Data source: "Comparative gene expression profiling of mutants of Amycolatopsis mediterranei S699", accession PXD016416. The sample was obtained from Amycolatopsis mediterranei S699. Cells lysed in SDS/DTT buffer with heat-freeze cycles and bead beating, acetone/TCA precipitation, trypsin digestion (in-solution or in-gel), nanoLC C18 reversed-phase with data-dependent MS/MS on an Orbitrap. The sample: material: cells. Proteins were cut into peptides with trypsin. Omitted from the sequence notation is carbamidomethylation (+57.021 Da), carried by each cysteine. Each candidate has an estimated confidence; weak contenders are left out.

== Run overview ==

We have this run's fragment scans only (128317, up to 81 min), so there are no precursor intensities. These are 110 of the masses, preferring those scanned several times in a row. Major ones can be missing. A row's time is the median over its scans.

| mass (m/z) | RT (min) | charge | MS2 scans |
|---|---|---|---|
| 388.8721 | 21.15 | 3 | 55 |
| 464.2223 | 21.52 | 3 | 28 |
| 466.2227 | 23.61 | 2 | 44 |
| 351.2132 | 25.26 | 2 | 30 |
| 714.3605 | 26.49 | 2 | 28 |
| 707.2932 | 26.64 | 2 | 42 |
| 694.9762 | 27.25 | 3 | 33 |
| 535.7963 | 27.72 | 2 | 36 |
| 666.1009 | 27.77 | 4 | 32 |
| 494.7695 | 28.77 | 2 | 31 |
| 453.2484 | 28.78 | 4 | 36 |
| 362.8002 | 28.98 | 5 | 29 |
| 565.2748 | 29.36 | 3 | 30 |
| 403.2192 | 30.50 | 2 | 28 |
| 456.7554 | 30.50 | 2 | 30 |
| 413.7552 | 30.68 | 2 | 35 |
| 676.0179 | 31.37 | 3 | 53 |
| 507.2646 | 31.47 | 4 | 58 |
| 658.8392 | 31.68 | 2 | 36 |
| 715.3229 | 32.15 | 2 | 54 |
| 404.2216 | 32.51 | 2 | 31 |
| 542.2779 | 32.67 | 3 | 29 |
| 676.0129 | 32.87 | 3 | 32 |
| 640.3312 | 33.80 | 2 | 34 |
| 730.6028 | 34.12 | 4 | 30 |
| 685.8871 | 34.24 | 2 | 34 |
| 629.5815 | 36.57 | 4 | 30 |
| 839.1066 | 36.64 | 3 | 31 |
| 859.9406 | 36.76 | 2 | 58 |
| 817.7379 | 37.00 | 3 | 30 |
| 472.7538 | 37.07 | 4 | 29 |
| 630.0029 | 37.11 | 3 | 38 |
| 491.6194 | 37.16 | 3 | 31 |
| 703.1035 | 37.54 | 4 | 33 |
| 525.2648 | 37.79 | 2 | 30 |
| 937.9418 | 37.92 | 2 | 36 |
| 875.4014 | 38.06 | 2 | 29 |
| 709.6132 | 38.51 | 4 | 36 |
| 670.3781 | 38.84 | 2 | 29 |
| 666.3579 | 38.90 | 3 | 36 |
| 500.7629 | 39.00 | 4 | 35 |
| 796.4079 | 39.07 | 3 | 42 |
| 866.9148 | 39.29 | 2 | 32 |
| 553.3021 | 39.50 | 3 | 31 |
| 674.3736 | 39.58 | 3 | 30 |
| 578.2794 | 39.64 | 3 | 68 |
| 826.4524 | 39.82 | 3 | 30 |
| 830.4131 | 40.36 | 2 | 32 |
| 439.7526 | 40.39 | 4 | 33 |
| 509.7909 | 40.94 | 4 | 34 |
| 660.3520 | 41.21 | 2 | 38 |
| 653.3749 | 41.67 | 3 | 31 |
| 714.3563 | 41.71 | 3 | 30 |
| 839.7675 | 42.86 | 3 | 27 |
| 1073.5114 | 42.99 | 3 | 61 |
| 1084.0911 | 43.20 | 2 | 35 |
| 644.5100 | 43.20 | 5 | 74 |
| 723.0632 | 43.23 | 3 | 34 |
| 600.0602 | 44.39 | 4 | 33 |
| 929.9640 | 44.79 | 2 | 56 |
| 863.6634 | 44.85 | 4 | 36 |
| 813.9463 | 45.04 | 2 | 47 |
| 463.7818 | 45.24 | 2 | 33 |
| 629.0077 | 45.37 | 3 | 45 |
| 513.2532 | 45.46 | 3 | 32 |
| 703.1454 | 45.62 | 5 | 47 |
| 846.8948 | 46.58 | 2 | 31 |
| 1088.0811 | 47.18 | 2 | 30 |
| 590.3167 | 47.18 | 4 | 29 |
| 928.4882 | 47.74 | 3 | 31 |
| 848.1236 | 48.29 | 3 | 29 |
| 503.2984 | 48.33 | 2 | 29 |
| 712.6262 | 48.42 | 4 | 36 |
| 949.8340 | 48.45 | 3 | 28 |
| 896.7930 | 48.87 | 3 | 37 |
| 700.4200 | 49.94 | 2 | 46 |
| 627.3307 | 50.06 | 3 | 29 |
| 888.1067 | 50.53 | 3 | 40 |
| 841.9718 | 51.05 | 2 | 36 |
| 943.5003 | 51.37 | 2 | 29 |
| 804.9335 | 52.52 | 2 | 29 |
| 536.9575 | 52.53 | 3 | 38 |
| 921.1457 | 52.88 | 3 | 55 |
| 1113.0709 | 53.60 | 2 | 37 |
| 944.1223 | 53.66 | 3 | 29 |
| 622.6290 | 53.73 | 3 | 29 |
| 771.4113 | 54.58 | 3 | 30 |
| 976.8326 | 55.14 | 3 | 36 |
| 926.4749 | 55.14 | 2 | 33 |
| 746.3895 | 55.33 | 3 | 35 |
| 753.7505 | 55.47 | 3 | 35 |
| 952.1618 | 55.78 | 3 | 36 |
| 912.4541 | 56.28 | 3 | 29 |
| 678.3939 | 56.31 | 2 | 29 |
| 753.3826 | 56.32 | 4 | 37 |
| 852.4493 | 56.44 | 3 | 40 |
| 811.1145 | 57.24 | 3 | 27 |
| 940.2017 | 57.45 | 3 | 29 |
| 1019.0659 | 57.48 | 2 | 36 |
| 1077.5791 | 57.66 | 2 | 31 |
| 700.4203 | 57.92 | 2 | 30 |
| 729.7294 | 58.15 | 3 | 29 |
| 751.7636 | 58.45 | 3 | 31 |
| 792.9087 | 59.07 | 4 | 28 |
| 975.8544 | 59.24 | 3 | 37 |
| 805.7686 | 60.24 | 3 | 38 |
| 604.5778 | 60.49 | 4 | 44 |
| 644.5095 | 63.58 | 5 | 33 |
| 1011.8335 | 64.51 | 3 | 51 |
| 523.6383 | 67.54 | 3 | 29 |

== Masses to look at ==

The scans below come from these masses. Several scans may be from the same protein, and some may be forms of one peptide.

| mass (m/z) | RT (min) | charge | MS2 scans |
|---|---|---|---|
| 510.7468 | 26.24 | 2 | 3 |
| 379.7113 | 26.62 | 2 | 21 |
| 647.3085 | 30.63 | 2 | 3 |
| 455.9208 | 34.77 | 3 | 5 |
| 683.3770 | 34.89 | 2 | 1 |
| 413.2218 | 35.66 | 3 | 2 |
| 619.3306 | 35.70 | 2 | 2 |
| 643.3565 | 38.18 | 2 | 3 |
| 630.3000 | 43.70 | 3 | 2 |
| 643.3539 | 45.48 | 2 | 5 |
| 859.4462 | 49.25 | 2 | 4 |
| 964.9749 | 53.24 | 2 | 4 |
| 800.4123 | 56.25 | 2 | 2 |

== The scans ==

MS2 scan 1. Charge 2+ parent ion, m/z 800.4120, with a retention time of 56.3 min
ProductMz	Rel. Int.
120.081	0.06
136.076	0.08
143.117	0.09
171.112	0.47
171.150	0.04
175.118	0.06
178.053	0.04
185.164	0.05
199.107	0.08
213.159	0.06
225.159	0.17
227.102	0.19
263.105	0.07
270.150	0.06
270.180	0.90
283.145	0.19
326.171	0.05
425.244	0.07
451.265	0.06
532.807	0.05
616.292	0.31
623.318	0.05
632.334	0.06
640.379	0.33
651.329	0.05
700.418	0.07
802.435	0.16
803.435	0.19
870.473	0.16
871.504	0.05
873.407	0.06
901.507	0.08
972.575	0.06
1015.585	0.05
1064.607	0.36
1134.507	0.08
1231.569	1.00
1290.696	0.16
Proposed peptide: AVVVPGGFSYGDYLR, very high, 99%
From: Phosphoribosylformylglycinamidine synthase subunit PurQ (purQ, A0A9R0P7E5)
Peak annotations:
ion	m/z
y(1) +R	175.118
y(3) +YL	451.265
y(5) +GD	623.318
y(7) +SY	873.407
y(11)	1231.569
y(11)^2	616.292
b(2) +AV	171.112
b(3) +V	270.180
a(2)	143.117
imm(F)	120.081
imm(Y)	136.076

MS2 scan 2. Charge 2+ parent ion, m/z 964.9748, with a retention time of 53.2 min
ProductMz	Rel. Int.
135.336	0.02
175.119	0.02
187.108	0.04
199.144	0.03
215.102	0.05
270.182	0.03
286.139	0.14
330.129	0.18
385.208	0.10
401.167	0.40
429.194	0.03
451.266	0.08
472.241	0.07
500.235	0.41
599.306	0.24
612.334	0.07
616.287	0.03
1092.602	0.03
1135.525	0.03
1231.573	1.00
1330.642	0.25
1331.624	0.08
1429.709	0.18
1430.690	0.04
Compared with scan 1, this peptide measures about 329.13 Da heavier. Shared peaks include scan 1's y(1), y(3), y(11) and y(11)^2. Shifted by that mass: that scan's b(2) to 500.235 (b(5) here), b(3) to 599.306 (b(6) here).
Proposed peptide: DVDAVVVPGGFSYGDYLR, high, 90%
From: Phosphoribosylformylglycinamidine synthase subunit PurQ (purQ, A0A9R0P7E5)
Peak annotations:
ion	m/z
y(1) +R	175.119
y(3) +YL	451.266
y(11)	1231.573
y(11)^2	616.287
y(12) +V	1330.642
y(13) +V	1429.709
b(2) +DV	215.102
b(3) +D	330.129
b(4) +A	401.167
b(5) +V	500.235
b(6) +V	599.306
a(2)	187.108
a(5)	472.241
internal-VV	199.144
internal-AVV	270.182
internal-VDA	286.139
internal-VDAV	385.208

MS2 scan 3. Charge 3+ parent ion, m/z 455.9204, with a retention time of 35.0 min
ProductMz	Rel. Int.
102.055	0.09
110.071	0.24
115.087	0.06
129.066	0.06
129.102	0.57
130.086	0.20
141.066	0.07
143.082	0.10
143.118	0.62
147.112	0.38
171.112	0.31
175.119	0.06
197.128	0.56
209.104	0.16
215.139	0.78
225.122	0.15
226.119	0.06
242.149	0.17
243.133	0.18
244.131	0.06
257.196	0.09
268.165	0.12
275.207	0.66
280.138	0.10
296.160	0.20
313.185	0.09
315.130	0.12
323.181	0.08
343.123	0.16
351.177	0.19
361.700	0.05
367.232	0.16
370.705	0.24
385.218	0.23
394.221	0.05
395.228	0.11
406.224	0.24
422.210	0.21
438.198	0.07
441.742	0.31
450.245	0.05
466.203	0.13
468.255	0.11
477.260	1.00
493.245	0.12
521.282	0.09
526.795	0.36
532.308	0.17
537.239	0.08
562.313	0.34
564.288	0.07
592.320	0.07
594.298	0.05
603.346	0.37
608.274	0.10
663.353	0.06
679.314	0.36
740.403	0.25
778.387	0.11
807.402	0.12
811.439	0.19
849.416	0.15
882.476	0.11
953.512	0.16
Proposed peptide: ELAVAAAHAAADKK, very high, 99%
From: Ribosomal silencing factor RsfS (rsfS, A0A9R0UBZ2)
Peak annotations:
ion	m/z
y(1) +K	147.112
y(2) +K	275.207
y(5) +AAD	532.308
y(6) +A	603.346
y(7) +H	740.403
y(7)^2	370.705
y(8) +A	811.439
y(8)^2	406.224
y(9) +A	882.476
y(9)^2	441.742
y(10) +A	953.512
y(10)^2	477.260
y(11)^2 +V	526.795
y(12)^2 +A	562.313
b(2) +EL	243.133
y(1)-18	129.102
y(1)-17	130.086
y(2)-18	257.196
y(7)-18^2	361.700
y(10)-18^2	468.255
b(2)-18	225.122
b(3)-18	296.160
b(4)-18	395.228
a(1)	102.055
a(2)	215.139
p-17^3	450.245
internal-AA-28	115.087
internal-AA	143.082
internal-AV-28	143.118
internal-AV	171.112
internal-AH	209.104
internal-AVA	242.149
internal-AAH	280.138
internal-AVAA	313.185
internal-AAAH	351.177
imm(H)	110.071

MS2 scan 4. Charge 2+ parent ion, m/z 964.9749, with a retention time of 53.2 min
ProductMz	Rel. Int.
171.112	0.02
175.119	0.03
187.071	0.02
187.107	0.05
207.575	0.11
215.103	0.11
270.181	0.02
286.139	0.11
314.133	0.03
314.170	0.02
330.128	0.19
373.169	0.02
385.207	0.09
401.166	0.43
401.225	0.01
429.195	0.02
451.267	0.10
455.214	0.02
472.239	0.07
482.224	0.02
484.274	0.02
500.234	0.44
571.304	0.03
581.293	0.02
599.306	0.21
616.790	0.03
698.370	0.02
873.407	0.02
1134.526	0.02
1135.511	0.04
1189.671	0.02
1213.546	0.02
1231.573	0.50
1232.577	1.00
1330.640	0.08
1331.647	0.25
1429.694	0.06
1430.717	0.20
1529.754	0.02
Same precursor as scan 2 and at about the same time. Shared peaks include that scan's b(4), b(5), b(6), y(1), y(3), y(11), y(12) and y(13).
Proposed peptide: DVDAVVVPGGFSYGDYLR, very high, 99%
From: Phosphoribosylformylglycinamidine synthase subunit PurQ (purQ, A0A9R0P7E5)
Peak annotations:
ion	m/z
y(1) +R	175.119
y(3) +YL	451.267
y(7)	873.407
y(10) +GGF	1134.526
y(11) +P	1231.573
y(12) +V	1330.640
y(13) +V	1429.694
b(2) +DV	215.103
b(3) +D	330.128
b(4) +A	401.166
b(5) +V	500.234
b(6) +V	599.306
b(7) +V	698.370
y(11)-18	1213.546
b(5)-18	482.224
b(6)-18	581.293
a(2)	187.107
a(4)	373.169
a(5)	472.239
a(6)	571.304
internal-AV	171.112
internal-DA	187.071
internal-AVV	270.181
internal-VDA	286.139
internal-VDAV	385.207

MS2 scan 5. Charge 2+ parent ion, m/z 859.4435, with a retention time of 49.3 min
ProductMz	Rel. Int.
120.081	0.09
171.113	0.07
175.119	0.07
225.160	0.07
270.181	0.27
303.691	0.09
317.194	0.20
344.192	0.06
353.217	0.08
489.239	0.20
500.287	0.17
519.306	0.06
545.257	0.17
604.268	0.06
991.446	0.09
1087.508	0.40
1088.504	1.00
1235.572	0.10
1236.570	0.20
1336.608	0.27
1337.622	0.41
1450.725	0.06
Proposed peptide: IGVITFPGTLDDGDAAR, high, 90%
From: Phosphoribosylformylglycinamidine synthase subunit PurQ (purQ, A0A9R0P7E5)
Peak annotations:
ion	m/z
y(1) +R	175.119
y(3) +AA	317.194
y(5) +GD	489.239
y(6) +D	604.268
y(11)	1087.508
b(2) +IG	171.113
b(3) +V	270.181
imm(F)	120.081

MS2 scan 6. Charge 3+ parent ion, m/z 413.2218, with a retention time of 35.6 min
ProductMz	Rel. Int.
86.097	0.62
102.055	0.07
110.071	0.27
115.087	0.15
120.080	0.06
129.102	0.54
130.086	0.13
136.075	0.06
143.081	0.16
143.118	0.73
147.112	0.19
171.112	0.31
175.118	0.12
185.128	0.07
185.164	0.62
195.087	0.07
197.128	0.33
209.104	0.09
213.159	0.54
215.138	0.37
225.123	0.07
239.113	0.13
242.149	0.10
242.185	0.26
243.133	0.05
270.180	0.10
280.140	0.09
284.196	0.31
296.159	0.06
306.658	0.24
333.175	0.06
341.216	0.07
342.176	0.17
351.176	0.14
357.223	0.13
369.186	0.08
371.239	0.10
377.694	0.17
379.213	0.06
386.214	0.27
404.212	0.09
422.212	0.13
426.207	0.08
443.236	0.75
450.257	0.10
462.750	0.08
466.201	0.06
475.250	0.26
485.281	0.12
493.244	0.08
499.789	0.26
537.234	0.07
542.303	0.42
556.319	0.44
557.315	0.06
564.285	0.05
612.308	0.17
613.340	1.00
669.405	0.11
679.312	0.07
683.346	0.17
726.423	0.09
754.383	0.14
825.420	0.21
Relative to scan 3, the neutral mass is about 128.10 Da lighter. Shared peaks include that scan's b(2) and y(1). Moved by the same mass, divided by the ion's charge: that scan's y(5) to 404.212 (y(4) here), y(6) to 475.250 (y(5) here), y(7) to 612.308 (y(6) here), y(7)^2 to 306.658 (y(6)^2 here), y(8) to 683.346 (y(7) here).
Proposed peptide: ELAVAAAHAAADK, very high, 99%
From: Ribosomal silencing factor RsfS (rsfS, A0A9R0UBZ2)
Peak annotations:
ion	m/z
y(1) +K	147.112
y(3) +AD	333.175
y(4) +A	404.212
y(5) +A	475.250
y(6) +H	612.308
y(6)^2	306.658
y(7) +A	683.346
y(7)^2	342.176
y(8) +A	754.383
y(8)^2	377.694
y(9) +A	825.420
y(10)^2 +V	462.750
b(2) +EL	243.133
y(1)-18	129.102
y(1)-17	130.086
b(2)-18	225.123
b(3)-18	296.159
a(1)	102.055
a(2)	215.138
internal-AVA	242.149
internal-AAH	280.140
internal-LAV	284.196
internal-AAAH	351.176
imm(L/I)	86.097
imm(H)	110.071

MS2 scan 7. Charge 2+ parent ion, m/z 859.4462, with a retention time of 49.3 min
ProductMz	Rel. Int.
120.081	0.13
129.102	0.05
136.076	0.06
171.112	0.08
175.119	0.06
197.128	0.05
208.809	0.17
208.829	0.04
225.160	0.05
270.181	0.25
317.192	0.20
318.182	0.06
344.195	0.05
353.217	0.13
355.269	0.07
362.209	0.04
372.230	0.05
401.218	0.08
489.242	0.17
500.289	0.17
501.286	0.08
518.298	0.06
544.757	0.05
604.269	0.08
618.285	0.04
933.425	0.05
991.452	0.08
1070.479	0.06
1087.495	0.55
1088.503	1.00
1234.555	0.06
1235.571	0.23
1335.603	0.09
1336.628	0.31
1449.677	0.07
Same precursor as scan 5 and at about the same time. The peaks in common include scan 5's b(2), b(3), y(1), y(3), y(5), y(6) and y(11).
Proposed peptide: IGVITFPGTLDDGDAAR, very high, 99%
From: Phosphoribosylformylglycinamidine synthase subunit PurQ (purQ, A0A9R0P7E5)
Peak annotations:
ion	m/z
y(1) +R	175.119
y(3) +AA	317.192
y(5) +GD	489.242
y(6) +D	604.269
y(9) +TLD	933.425
y(11) +PG	1087.495
y(12) +F	1234.555
y(13) +T	1335.603
b(2) +IG	171.112
b(3) +V	270.181
y(11)-17	1070.479
internal-ITF-18	344.195
internal-ITF	362.209
imm(F)	120.081

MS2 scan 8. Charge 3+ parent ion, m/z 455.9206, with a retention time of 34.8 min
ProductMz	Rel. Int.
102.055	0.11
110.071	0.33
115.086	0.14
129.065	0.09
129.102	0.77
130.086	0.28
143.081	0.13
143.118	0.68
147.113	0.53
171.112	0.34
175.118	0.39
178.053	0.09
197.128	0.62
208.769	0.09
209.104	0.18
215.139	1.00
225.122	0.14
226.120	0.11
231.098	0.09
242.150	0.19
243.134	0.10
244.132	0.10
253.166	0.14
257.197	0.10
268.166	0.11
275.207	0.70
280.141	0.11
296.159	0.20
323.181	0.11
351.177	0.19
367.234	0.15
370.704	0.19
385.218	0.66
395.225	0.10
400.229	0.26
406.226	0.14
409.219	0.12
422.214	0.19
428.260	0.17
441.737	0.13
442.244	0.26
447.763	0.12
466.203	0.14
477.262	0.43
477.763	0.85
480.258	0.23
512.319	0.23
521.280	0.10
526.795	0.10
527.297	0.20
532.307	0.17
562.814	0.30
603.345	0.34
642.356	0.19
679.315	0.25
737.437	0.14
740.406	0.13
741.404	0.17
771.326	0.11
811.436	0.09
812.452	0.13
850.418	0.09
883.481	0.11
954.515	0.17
Same precursor as scan 3 and at about the same time. Shared peaks include scan 3's y(6), y(7), y(7)^2, y(8), y(8)^2, y(9)^2, y(10)^2 and y(11)^2.
Proposed peptide: ELAVAAAHAAADKK, very high, 99%
From: Ribosomal silencing factor RsfS (rsfS, A0A9R0UBZ2)
Peak annotations:
ion	m/z
y(1) +K	147.113
y(2) +K	275.207
y(5) +AAD	532.307
y(6) +A	603.345
y(7) +H	740.406
y(7)^2	370.704
y(8) +A	811.436
y(8)^2	406.226
y(9)^2 +A	441.737
y(10)^2 +A	477.262
y(11)^2 +V	526.795
b(2) +EL	243.134
y(1)-18	129.102
y(1)-17	130.086
y(2)-18	257.197
b(2)-18	225.122
b(3)-18	296.159
b(4)-18	395.225
a(1)	102.055
a(2)	215.139
internal-AVA	242.150
internal-AAH	280.141
internal-AAAH	351.177
imm(H)	110.071

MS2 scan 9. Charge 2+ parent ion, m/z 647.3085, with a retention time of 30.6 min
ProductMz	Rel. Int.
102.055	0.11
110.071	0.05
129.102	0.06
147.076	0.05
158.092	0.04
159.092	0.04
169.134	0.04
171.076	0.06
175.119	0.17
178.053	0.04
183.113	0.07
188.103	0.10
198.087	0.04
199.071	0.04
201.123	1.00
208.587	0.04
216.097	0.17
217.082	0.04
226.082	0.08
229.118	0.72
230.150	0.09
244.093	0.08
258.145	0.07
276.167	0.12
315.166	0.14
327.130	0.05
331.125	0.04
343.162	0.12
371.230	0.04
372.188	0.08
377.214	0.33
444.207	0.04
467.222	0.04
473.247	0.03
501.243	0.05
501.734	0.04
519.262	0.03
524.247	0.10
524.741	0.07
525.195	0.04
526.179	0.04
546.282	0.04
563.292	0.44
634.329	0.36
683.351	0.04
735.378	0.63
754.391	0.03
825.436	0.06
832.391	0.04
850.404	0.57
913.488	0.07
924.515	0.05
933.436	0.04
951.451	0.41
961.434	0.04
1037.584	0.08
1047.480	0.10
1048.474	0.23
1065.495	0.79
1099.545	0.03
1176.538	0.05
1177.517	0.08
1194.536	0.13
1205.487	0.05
Proposed peptide: VENTDTAWTTR, very high, 99%
From: Phosphoribosylformylglycinamidine synthase subunit PurQ (purQ, A0A9R0P7E5)
Peak annotations:
ion	m/z
y(1) +R	175.119
y(2) +T	276.167
y(3) +T	377.214
y(4) +W	563.292
y(5) +A	634.329
y(6) +T	735.378
y(7) +D	850.404
y(8) +T	951.451
y(9) +N	1065.495
y(10) +E	1194.536
b(2) +VE	229.118
b(3) +N	343.162
b(4) +T	444.207
y(1)-17	158.092
y(7)-18	832.391
y(8)-18	933.436
y(8)-18^2	467.222
y(9)-18	1047.480
y(9)-17	1048.474
y(9)-18^2	524.247
y(9)-17^2	524.741
y(10)-17	1177.517
a(2)	201.123
a(3)	315.166
internal-NT-28	188.103
internal-NT-18	198.087
internal-TD-18	199.071
internal-NT	216.097
internal-TD	217.082
internal-EN-18	226.082
internal-EN	244.093
internal-NTD	331.125
imm(E)	102.055
imm(W)	159.092

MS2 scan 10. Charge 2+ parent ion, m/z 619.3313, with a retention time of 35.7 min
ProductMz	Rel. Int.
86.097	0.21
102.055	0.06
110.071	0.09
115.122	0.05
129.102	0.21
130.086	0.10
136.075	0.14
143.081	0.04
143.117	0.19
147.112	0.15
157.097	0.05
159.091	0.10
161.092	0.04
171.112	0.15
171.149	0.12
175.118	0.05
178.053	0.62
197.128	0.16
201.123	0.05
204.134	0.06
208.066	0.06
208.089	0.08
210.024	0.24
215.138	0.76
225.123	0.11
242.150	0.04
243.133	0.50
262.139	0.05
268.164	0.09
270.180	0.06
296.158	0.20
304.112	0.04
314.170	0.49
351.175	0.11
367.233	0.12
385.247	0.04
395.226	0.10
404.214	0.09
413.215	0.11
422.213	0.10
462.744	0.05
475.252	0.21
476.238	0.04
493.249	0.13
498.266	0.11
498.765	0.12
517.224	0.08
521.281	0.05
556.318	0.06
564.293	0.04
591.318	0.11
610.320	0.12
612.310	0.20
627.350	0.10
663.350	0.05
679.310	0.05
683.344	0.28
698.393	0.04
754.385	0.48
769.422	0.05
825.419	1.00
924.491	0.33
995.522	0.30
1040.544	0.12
Same neutral mass as scan 6, at another charge and at about the same time. Shared peaks include that scan's y(1), y(4), y(5), y(6), y(7), y(8), y(9) and y(10)^2.
Proposed peptide: ELAVAAAHAAADK, very high, 99%
From: Ribosomal silencing factor RsfS (rsfS, A0A9R0UBZ2)
Peak annotations:
ion	m/z
y(1) +K	147.112
y(2) +D	262.139
y(4) +AA	404.214
y(5) +A	475.252
y(6) +H	612.310
y(7) +A	683.344
y(8) +A	754.385
y(9) +A	825.419
y(9)^2	413.215
y(10) +V	924.491
y(10)^2	462.744
y(11) +A	995.522
y(11)^2	498.266
b(2) +EL	243.133
b(3) +A	314.170
y(1)-18	129.102
y(1)-17	130.086
b(2)-18	225.123
b(3)-18	296.158
b(4)-18	395.226
a(1)	102.055
a(2)	215.138
p-18^2	610.320
internal-AA	143.081
internal-AV-28	143.117
internal-AV	171.112
internal-AVA	242.150
internal-AAAH	351.175
imm(L/I)	86.097
imm(H)	110.071
y(11)^2 13C	498.765

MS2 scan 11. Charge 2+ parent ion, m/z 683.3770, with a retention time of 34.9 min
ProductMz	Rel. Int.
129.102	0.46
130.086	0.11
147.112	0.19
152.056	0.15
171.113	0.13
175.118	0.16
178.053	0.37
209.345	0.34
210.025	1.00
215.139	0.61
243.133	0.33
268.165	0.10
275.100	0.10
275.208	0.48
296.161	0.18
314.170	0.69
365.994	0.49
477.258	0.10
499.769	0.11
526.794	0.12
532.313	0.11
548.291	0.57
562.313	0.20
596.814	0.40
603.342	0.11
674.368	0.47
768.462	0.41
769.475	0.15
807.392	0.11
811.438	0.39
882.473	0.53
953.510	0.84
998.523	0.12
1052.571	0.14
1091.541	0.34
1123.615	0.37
Same neutral mass as scan 3, in a different charge state and at about the same time. The peaks in common include scan 3's y(5), y(6), y(8), y(9), y(10), y(10)^2, y(11)^2 and y(12)^2.
Proposed peptide: ELAVAAAHAAADKK, very high, 98%
From: Ribosomal silencing factor RsfS (rsfS, A0A9R0UBZ2)
Peak annotations:
ion	m/z
y(1) +K	147.112
y(2) +K	275.208
y(5) +AAD	532.313
y(6) +A	603.342
y(8) +AH	811.438
y(9) +A	882.473
y(10) +A	953.510
y(10)^2	477.258
y(11) +V	1052.571
y(11)^2	526.794
y(12) +A	1123.615
y(12)^2	562.313
b(2) +EL	243.133
b(3) +A	314.170
b(12)	1091.541
y(1)-18	129.102
y(1)-17	130.086
b(3)-18	296.161
a(2)	215.139
p-18^2	674.368
internal-AV	171.113

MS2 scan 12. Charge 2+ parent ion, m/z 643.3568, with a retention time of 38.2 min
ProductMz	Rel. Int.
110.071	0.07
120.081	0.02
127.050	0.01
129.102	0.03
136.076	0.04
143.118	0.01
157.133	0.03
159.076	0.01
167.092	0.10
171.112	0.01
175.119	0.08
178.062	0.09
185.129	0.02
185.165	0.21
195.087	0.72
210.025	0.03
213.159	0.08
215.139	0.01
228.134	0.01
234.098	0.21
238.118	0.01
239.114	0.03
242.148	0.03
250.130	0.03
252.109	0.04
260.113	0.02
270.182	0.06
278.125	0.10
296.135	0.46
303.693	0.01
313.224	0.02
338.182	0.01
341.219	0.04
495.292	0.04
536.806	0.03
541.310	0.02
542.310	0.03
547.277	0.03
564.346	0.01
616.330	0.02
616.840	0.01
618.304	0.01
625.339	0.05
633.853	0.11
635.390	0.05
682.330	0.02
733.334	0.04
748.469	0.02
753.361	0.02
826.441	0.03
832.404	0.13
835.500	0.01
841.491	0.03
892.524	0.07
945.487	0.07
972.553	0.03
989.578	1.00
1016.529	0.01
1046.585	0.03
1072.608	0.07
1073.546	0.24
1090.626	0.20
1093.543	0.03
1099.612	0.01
Proposed peptide: LVGAIVDNVEEK, high, 90%
From: Ribosomal silencing factor RsfS (rsfS, A0A9R0UBZ2)
Peak annotations:
ion	m/z
y(5)	618.304
y(6) +D	733.334
y(7) +V	832.404
y(8) +I	945.487
y(9) +A	1016.529
y(10) +G	1073.546
b(2) +LV	213.159
b(3) +G	270.182
b(4) +A	341.219
y(1)-18	129.102
a(2)	185.165
a(4)	313.224
Further peaks fit a co-eluting peptide: GHTPGSIALLYR [z=2] - y(1) 175.119, b(2) 195.087, b(3) 296.135, y(2) 338.182, y(4) 564.346, y(5) 635.390, y(6) 748.469, y(7) 835.500, y(8) 892.524, y(9) 989.578, y(10) 1090.626

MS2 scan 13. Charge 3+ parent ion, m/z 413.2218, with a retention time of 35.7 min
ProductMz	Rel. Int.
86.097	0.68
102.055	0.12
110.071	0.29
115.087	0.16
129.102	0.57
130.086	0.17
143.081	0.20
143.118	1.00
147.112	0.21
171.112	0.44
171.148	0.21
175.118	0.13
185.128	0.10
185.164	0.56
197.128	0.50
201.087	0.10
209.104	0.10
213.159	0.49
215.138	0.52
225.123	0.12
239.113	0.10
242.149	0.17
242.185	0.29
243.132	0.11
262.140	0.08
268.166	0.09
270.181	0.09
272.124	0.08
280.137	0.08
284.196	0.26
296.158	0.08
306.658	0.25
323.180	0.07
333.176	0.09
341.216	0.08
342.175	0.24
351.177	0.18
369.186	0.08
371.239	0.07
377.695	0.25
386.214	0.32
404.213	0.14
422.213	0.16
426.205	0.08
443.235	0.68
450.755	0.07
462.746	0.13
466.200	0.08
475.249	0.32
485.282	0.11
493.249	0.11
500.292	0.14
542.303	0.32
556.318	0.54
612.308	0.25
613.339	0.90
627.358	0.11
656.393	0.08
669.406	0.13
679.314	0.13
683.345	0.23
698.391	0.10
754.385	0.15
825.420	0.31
The same precursor as scan 6 and at about the same time. Recurring here: scan 6's y(6), y(6)^2, y(7), y(7)^2, y(8), y(8)^2, y(9) and y(10)^2.
Proposed peptide: ELAVAAAHAAADK, very high, 99%
From: Ribosomal silencing factor RsfS (rsfS, A0A9R0UBZ2)
Peak annotations:
ion	m/z
y(1) +K	147.112
y(2) +D	262.140
y(3) +A	333.176
y(4) +A	404.213
y(5) +A	475.249
y(6) +H	612.308
y(6)^2	306.658
y(7) +A	683.345
y(7)^2	342.175
y(8) +A	754.385
y(8)^2	377.695
y(9) +A	825.420
y(10)^2 +V	462.746
b(2) +EL	243.132
y(1)-18	129.102
y(1)-17	130.086
b(2)-18	225.123
b(3)-18	296.158
a(1)	102.055
a(2)	215.138
internal-AVA	242.149
internal-AAH	280.137
internal-LAV	284.196
internal-AAAH	351.177
imm(L/I)	86.097
imm(H)	110.071

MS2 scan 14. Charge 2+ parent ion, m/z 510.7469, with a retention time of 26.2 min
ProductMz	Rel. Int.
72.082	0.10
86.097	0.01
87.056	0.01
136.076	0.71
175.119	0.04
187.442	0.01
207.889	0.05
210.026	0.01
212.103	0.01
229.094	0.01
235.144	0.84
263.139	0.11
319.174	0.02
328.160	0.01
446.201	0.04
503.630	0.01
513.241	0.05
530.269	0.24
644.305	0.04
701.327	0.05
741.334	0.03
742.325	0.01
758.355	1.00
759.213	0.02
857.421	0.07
Proposed peptide: YVGGNPNGSR, very high, 99%
From: Phosphoribosylformylglycinamidine synthase subunit PurQ (purQ, A0A9R0P7E5)
Peak annotations:
ion	m/z
y(1) +R	175.119
y(3) +GS	319.174
y(5) +PN	530.269
y(6) +N	644.305
y(7) +G	701.327
y(8) +G	758.355
y(9) +V	857.421
b(2) +YV	263.139
y(5)-17	513.241
b(8)-18	741.334
b(8)-17	742.325
a(2)	235.144
internal-NP	212.103
internal-GGN	229.094
internal-VGGN	328.160
imm(V)	72.082
imm(N)	87.056
imm(Y)	136.076

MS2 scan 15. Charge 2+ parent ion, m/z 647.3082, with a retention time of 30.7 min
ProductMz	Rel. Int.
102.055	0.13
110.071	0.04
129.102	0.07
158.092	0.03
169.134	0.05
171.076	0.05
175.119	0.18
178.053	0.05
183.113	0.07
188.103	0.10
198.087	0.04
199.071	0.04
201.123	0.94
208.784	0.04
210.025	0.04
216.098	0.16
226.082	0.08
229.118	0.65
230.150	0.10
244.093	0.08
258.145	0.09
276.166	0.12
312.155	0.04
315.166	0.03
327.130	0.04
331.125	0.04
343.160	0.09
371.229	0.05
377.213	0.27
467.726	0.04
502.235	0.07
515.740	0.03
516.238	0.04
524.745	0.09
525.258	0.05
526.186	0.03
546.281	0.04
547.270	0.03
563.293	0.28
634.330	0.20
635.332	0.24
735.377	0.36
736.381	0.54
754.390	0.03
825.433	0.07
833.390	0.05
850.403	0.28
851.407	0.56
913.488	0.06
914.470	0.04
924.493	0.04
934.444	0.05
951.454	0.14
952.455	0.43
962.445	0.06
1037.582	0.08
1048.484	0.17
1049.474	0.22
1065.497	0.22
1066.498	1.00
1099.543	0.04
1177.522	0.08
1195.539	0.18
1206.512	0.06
The same precursor as scan 9 and at about the same time. Recurring here: scan 9's y(2), y(3), y(4), y(5), y(6), y(7), y(8) and y(9).
Proposed peptide: VENTDTAWTTR, very high, 99%
From: Phosphoribosylformylglycinamidine synthase subunit PurQ (purQ, A0A9R0P7E5)
Peak annotations:
ion	m/z
y(1) +R	175.119
y(2) +T	276.166
y(3) +T	377.213
y(4) +W	563.293
y(5) +A	634.330
y(6) +T	735.377
y(7) +D	850.403
y(8) +T	951.454
y(9) +N	1065.497
b(2) +VE	229.118
b(3) +N	343.160
y(1)-17	158.092
a(2)	201.123
a(3)	315.166
internal-NT-28	188.103
internal-NT-18	198.087
internal-NT	216.098
internal-EN-18	226.082
internal-EN	244.093
internal-NTD	331.125
imm(E)	102.055

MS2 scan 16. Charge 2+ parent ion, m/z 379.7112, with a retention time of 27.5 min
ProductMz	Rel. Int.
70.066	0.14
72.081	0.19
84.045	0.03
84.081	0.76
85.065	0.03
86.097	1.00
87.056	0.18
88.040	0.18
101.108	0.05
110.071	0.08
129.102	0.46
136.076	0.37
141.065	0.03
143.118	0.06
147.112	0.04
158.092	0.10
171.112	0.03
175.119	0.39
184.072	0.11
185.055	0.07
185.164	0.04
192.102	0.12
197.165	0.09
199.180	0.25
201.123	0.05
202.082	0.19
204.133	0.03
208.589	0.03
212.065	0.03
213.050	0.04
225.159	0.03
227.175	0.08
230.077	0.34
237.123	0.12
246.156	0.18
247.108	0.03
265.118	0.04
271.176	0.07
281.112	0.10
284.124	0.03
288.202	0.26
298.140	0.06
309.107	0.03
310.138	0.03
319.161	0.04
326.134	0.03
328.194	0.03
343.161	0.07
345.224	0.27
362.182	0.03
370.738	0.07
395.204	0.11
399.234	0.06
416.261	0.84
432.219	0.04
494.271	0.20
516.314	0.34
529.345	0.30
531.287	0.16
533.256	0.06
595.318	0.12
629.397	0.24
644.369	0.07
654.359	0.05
Proposed peptide: NDIAGIR, high, 95%
From: Phosphoribosylformylglycinamidine synthase subunit PurQ (purQ, A0A9R0P7E5)
Peak annotations:
ion	m/z
y(1) +R	175.119
y(2) +I	288.202
y(3) +G	345.224
y(4) +A	416.261
y(5) +I	529.345
y(6) +D	644.369
b(2) +ND	230.077
b(3) +I	343.161
y(1)-17	158.092
y(2)-17	271.176
y(3)-17	328.194
y(4)-17	399.234
b(2)-18	212.065
b(2)-17	213.050
b(3)-17	326.134
a(1)	87.056
a(2)	202.082
internal-GI-28	143.118
internal-GI	171.112
imm(L/I)	86.097
imm(D)	88.040

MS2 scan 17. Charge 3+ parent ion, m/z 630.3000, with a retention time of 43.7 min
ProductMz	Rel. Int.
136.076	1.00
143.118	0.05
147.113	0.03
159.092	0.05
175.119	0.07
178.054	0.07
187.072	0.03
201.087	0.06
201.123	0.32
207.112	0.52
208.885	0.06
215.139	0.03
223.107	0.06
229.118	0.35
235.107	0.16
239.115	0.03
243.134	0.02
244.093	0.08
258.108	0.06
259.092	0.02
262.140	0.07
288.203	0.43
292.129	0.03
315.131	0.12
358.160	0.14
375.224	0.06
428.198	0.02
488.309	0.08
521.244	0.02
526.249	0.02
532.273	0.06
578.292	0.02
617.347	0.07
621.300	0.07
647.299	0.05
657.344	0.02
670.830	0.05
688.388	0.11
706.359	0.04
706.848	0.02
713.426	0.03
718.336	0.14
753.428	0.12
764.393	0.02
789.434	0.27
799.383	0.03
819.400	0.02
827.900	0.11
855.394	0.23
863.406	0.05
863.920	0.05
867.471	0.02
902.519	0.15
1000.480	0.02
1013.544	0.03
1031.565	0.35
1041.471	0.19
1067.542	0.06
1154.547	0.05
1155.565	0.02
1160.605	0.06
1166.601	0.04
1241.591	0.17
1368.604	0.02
Proposed peptide: YAGGEAVSLWHADEDLR, very high, 99%
From: Phosphoribosylformylglycinamidine synthase subunit PurQ (purQ, A0A9R0P7E5)
Peak annotations:
ion	m/z
y(1) +R	175.119
y(2) +L	288.203
y(4) +ED	532.273
y(5) +D	647.299
y(6) +A	718.336
y(7) +H	855.394
y(7)^2	428.198
y(8) +W	1041.471
y(8)^2	521.244
y(10) +SL	1241.591
y(10)^2	621.300
y(11)^2 +V	670.830
y(14)^2 +GEA	799.383
y(15)^2 +G	827.900
y(16)^2 +A	863.406
b(2) +YA	235.107
b(3) +G	292.129
a(2)	207.112
internal-GE	187.072
internal-EA	201.087
internal-SL	201.123
internal-GGE	244.093
internal-GEA	258.108
internal-AGGE	315.131
imm(Y)	136.076
imm(W)	159.092
Further peaks fit a co-eluting peptide: VEELTAELLDK [z=2] - y(1) 147.113, b(2) 229.118, y(2) 262.140, b(3) 358.160, y(3) 375.224, y(4) 488.309, y(5) 617.347, y(6) 688.388, y(7) 789.434, y(8) 902.519, y(9) 1031.565, y(10) 1160.605

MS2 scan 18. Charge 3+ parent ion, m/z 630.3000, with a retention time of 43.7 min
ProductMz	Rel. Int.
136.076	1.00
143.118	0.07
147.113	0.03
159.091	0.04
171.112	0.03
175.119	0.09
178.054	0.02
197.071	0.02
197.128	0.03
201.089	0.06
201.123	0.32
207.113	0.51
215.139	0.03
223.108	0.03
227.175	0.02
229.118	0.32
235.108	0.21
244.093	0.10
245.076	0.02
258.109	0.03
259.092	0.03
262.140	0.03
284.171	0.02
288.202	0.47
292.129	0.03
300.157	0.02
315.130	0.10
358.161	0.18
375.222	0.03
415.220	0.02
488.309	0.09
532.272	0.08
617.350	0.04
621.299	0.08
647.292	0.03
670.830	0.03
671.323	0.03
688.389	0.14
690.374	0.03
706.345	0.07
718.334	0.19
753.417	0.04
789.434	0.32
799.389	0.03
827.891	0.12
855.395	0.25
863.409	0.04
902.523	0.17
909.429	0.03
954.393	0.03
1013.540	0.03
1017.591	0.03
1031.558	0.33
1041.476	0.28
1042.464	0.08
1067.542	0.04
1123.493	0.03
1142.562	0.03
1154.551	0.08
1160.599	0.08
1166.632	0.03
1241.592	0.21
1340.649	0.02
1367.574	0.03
The same precursor as scan 17 and at about the same time. The peaks in common include that scan's y(7), y(8), y(10), y(10)^2, y(11)^2, y(14)^2, y(15)^2 and y(16)^2.
Proposed peptide: YAGGEAVSLWHADEDLR, very high, 99%
From: Phosphoribosylformylglycinamidine synthase subunit PurQ (purQ, A0A9R0P7E5)
Peak annotations:
ion	m/z
y(1) +R	175.119
y(2) +L	288.202
y(4) +ED	532.272
y(5) +D	647.292
y(6) +A	718.334
y(7) +H	855.395
y(8) +W	1041.476
y(9) +L	1154.551
y(10) +S	1241.592
y(10)^2	621.299
y(11) +V	1340.649
y(11)^2	670.830
y(12)^2 +A	706.345
y(14)^2 +GE	799.389
y(15)^2 +G	827.891
y(16)^2 +A	863.409
b(2) +YA	235.108
b(3) +G	292.129
a(2)	207.113
internal-AV-28	143.118
internal-AV	171.112
internal-SL	201.123
internal-GGE	244.093
internal-DE	245.076
internal-GEA	258.109
internal-EAV	300.157
internal-AGGE	315.130
imm(Y)	136.076
imm(W)	159.091
Further peaks fit a co-eluting peptide: VEELTAELLDK [z=2] - y(1) 147.113, b(2) 229.118, y(2) 262.140, b(3) 358.161, y(3) 375.222, y(4) 488.309, y(5) 617.350, y(6) 688.389, y(7) 789.434, y(8) 902.523, y(9) 1031.558, y(10) 1160.599

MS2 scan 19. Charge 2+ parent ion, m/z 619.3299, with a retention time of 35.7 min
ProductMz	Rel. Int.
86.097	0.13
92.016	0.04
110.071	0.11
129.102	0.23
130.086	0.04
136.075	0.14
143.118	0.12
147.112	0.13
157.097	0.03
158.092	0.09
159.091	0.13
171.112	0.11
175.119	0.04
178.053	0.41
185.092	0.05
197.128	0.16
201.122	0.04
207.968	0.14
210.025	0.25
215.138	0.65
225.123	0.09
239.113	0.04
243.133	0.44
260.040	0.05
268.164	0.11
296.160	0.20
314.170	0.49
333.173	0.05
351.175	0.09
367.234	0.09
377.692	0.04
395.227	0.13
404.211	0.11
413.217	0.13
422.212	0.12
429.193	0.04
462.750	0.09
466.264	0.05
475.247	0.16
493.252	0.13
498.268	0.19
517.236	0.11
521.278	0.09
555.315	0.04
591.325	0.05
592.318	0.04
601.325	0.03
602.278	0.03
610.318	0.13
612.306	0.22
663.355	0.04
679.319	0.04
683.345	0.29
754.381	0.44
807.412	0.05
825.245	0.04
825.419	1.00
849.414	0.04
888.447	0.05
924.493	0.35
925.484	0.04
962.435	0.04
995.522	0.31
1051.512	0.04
Same neutral mass as scan 6, in a different charge state and at about the same time. The peaks in common include scan 6's y(4), y(5), y(6), y(7), y(8), y(8)^2, y(9) and y(10)^2.
Proposed peptide: ELAVAAAHAAADK, very high, 99%
From: Ribosomal silencing factor RsfS (rsfS, A0A9R0UBZ2)
Peak annotations:
ion	m/z
y(1) +K	147.112
y(3) +AD	333.173
y(4) +A	404.211
y(5) +A	475.247
y(6) +H	612.306
y(7) +A	683.345
y(8) +A	754.381
y(8)^2	377.692
y(9) +A	825.419
y(9)^2	413.217
y(10) +V	924.493
y(10)^2	462.750
y(11) +A	995.522
y(11)^2	498.268
b(2) +EL	243.133
b(3) +A	314.170
b(6) +VAA	555.315
y(1)-18	129.102
y(1)-17	130.086
y(9)-18	807.412
b(2)-18	225.123
b(3)-18	296.160
b(4)-18	395.227
b(5)-18	466.264
a(2)	215.138
p-18^2	610.318
internal-AV-28	143.118
internal-AV	171.112
internal-AAAH	351.175
imm(L/I)	86.097
imm(H)	110.071

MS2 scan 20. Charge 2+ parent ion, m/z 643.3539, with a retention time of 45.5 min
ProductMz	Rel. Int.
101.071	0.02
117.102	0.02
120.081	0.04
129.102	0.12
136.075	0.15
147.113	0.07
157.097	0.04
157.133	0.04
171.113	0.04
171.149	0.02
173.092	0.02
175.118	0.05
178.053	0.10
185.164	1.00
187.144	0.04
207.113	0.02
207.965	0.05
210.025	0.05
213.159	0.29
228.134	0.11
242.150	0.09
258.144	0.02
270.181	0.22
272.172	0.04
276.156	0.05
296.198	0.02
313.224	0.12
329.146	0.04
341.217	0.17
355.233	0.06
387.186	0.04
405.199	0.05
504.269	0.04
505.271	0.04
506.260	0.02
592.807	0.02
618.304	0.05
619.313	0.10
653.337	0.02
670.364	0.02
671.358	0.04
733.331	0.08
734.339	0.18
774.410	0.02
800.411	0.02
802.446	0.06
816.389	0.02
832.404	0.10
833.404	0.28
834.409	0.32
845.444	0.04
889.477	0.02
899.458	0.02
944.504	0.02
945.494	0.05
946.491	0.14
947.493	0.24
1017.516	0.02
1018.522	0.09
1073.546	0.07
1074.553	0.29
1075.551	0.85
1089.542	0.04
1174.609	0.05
Same precursor as scan 12, but 7 min later. Shared peaks include that scan's b(2), b(3), b(4), y(5), y(6), y(7), y(8) and y(10).
Proposed peptide: LVGAIVDNVEEK, very high, 99%
From: Ribosomal silencing factor RsfS (rsfS, A0A9R0UBZ2)
Peak annotations:
ion	m/z
y(1) +K	147.113
y(2) +E	276.156
y(3) +E	405.199
y(4) +V	504.269
y(5) +N	618.304
y(6) +D	733.331
y(7) +V	832.404
y(8) +I	945.494
y(10) +GA	1073.546
b(2) +LV	213.159
b(3) +G	270.181
b(4) +A	341.217
y(1)-18	129.102
y(2)-18	258.144
y(3)-18	387.186
a(2)	185.164
a(4)	313.224
internal-VGA	228.134
internal-GAI	242.150
internal-VDN	329.146

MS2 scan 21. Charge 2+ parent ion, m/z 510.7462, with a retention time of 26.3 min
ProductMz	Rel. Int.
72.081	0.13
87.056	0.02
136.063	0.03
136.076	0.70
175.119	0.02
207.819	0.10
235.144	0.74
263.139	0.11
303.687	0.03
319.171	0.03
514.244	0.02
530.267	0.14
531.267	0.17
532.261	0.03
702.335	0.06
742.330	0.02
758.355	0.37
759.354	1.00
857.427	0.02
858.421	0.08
The same precursor as scan 14 and at about the same time. Shared peaks include that scan's b(2), y(1), y(3), y(5), y(8) and y(9).
Proposed peptide: YVGGNPNGSR, very high, 99%
From: Phosphoribosylformylglycinamidine synthase subunit PurQ (purQ, A0A9R0P7E5)
Peak annotations:
ion	m/z
y(1) +R	175.119
y(3) +GS	319.171
y(5) +PN	530.267
y(8) +GGN	758.355
y(9) +V	857.427
b(2) +YV	263.139
a(2)	235.144
imm(V)	72.081
imm(N)	87.056
imm(Y)	136.076

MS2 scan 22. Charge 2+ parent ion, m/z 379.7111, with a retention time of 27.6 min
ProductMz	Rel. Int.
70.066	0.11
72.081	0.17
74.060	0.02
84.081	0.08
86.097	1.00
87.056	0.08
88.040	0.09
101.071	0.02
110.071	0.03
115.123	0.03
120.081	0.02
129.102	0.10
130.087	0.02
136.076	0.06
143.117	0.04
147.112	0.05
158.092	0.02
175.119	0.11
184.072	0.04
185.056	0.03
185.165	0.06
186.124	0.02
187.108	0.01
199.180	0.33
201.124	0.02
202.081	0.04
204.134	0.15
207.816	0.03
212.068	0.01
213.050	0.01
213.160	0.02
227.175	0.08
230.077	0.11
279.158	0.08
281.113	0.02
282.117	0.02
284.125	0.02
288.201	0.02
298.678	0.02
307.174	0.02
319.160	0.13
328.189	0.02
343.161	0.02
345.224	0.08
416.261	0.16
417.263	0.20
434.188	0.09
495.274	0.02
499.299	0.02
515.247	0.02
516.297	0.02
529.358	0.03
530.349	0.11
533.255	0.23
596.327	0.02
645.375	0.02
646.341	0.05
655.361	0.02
Same precursor as scan 16 and at about the same time. The peaks in common include scan 16's b(2), b(3), y(1), y(2), y(3) and y(4).
Proposed peptide: NDIAGIR, high, 90%
From: Phosphoribosylformylglycinamidine synthase subunit PurQ (purQ, A0A9R0P7E5)
Peak annotations:
ion	m/z
y(1) +R	175.119
y(2) +I	288.201
y(3) +G	345.224
y(4) +A	416.261
b(2) +ND	230.077
b(3) +I	343.161
y(1)-17	158.092
b(2)-18	212.068
b(2)-17	213.050
a(1)	87.056
a(2)	202.081
imm(L/I)	86.097
imm(D)	88.040
Further peaks fit a co-eluting peptide: LLVDDGK [z=2] - y(1) 147.112, y(2) 204.134, b(2) 227.175, y(3) 319.160, y(4) 434.188, y(5) 533.255, y(6) 646.341

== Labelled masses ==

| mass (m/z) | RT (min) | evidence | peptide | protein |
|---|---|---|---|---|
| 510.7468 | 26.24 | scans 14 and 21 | YVGGNPNGSR | purQ |
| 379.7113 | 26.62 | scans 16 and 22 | NDIAGIR | purQ |
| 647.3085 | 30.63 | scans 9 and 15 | VENTDTAWTTR | purQ |
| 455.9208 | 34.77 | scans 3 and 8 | ELAVAAAHAAADKK | rsfS |
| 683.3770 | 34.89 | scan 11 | ELAVAAAHAAADKK | rsfS |
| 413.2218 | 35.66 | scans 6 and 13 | ELAVAAAHAAADK | rsfS |
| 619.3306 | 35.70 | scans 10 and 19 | ELAVAAAHAAADK | rsfS |
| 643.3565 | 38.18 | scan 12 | LVGAIVDNVEEK | rsfS |
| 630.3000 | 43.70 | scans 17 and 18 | YAGGEAVSLWHADEDLR | purQ |
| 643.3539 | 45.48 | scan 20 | LVGAIVDNVEEK | rsfS |
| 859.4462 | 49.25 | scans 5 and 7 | IGVITFPGTLDDGDAAR | purQ |
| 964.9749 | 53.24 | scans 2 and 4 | DVDAVVVPGGFSYGDYLR | purQ |
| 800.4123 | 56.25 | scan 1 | AVVVPGGFSYGDYLR | purQ |

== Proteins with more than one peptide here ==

- Scans 1, 2, 4, 5, 7, 9, 14, 15, 16, 17, 18, 21 and 22: 7 peptides of Phosphoribosylformylglycinamidine synthase subunit PurQ (purQ, A0A9R0P7E5). These scans cover residues 5-21, 25-59, 120-130 and 168-184 of its 225 residues.
- Scans 3, 6, 8, 10, 11, 12, 13, 19 and 20: 3 peptides of Ribosomal silencing factor RsfS (rsfS, A0A9R0UBZ2). These scans cover residues 9-22 and 51-62 of its 131 residues.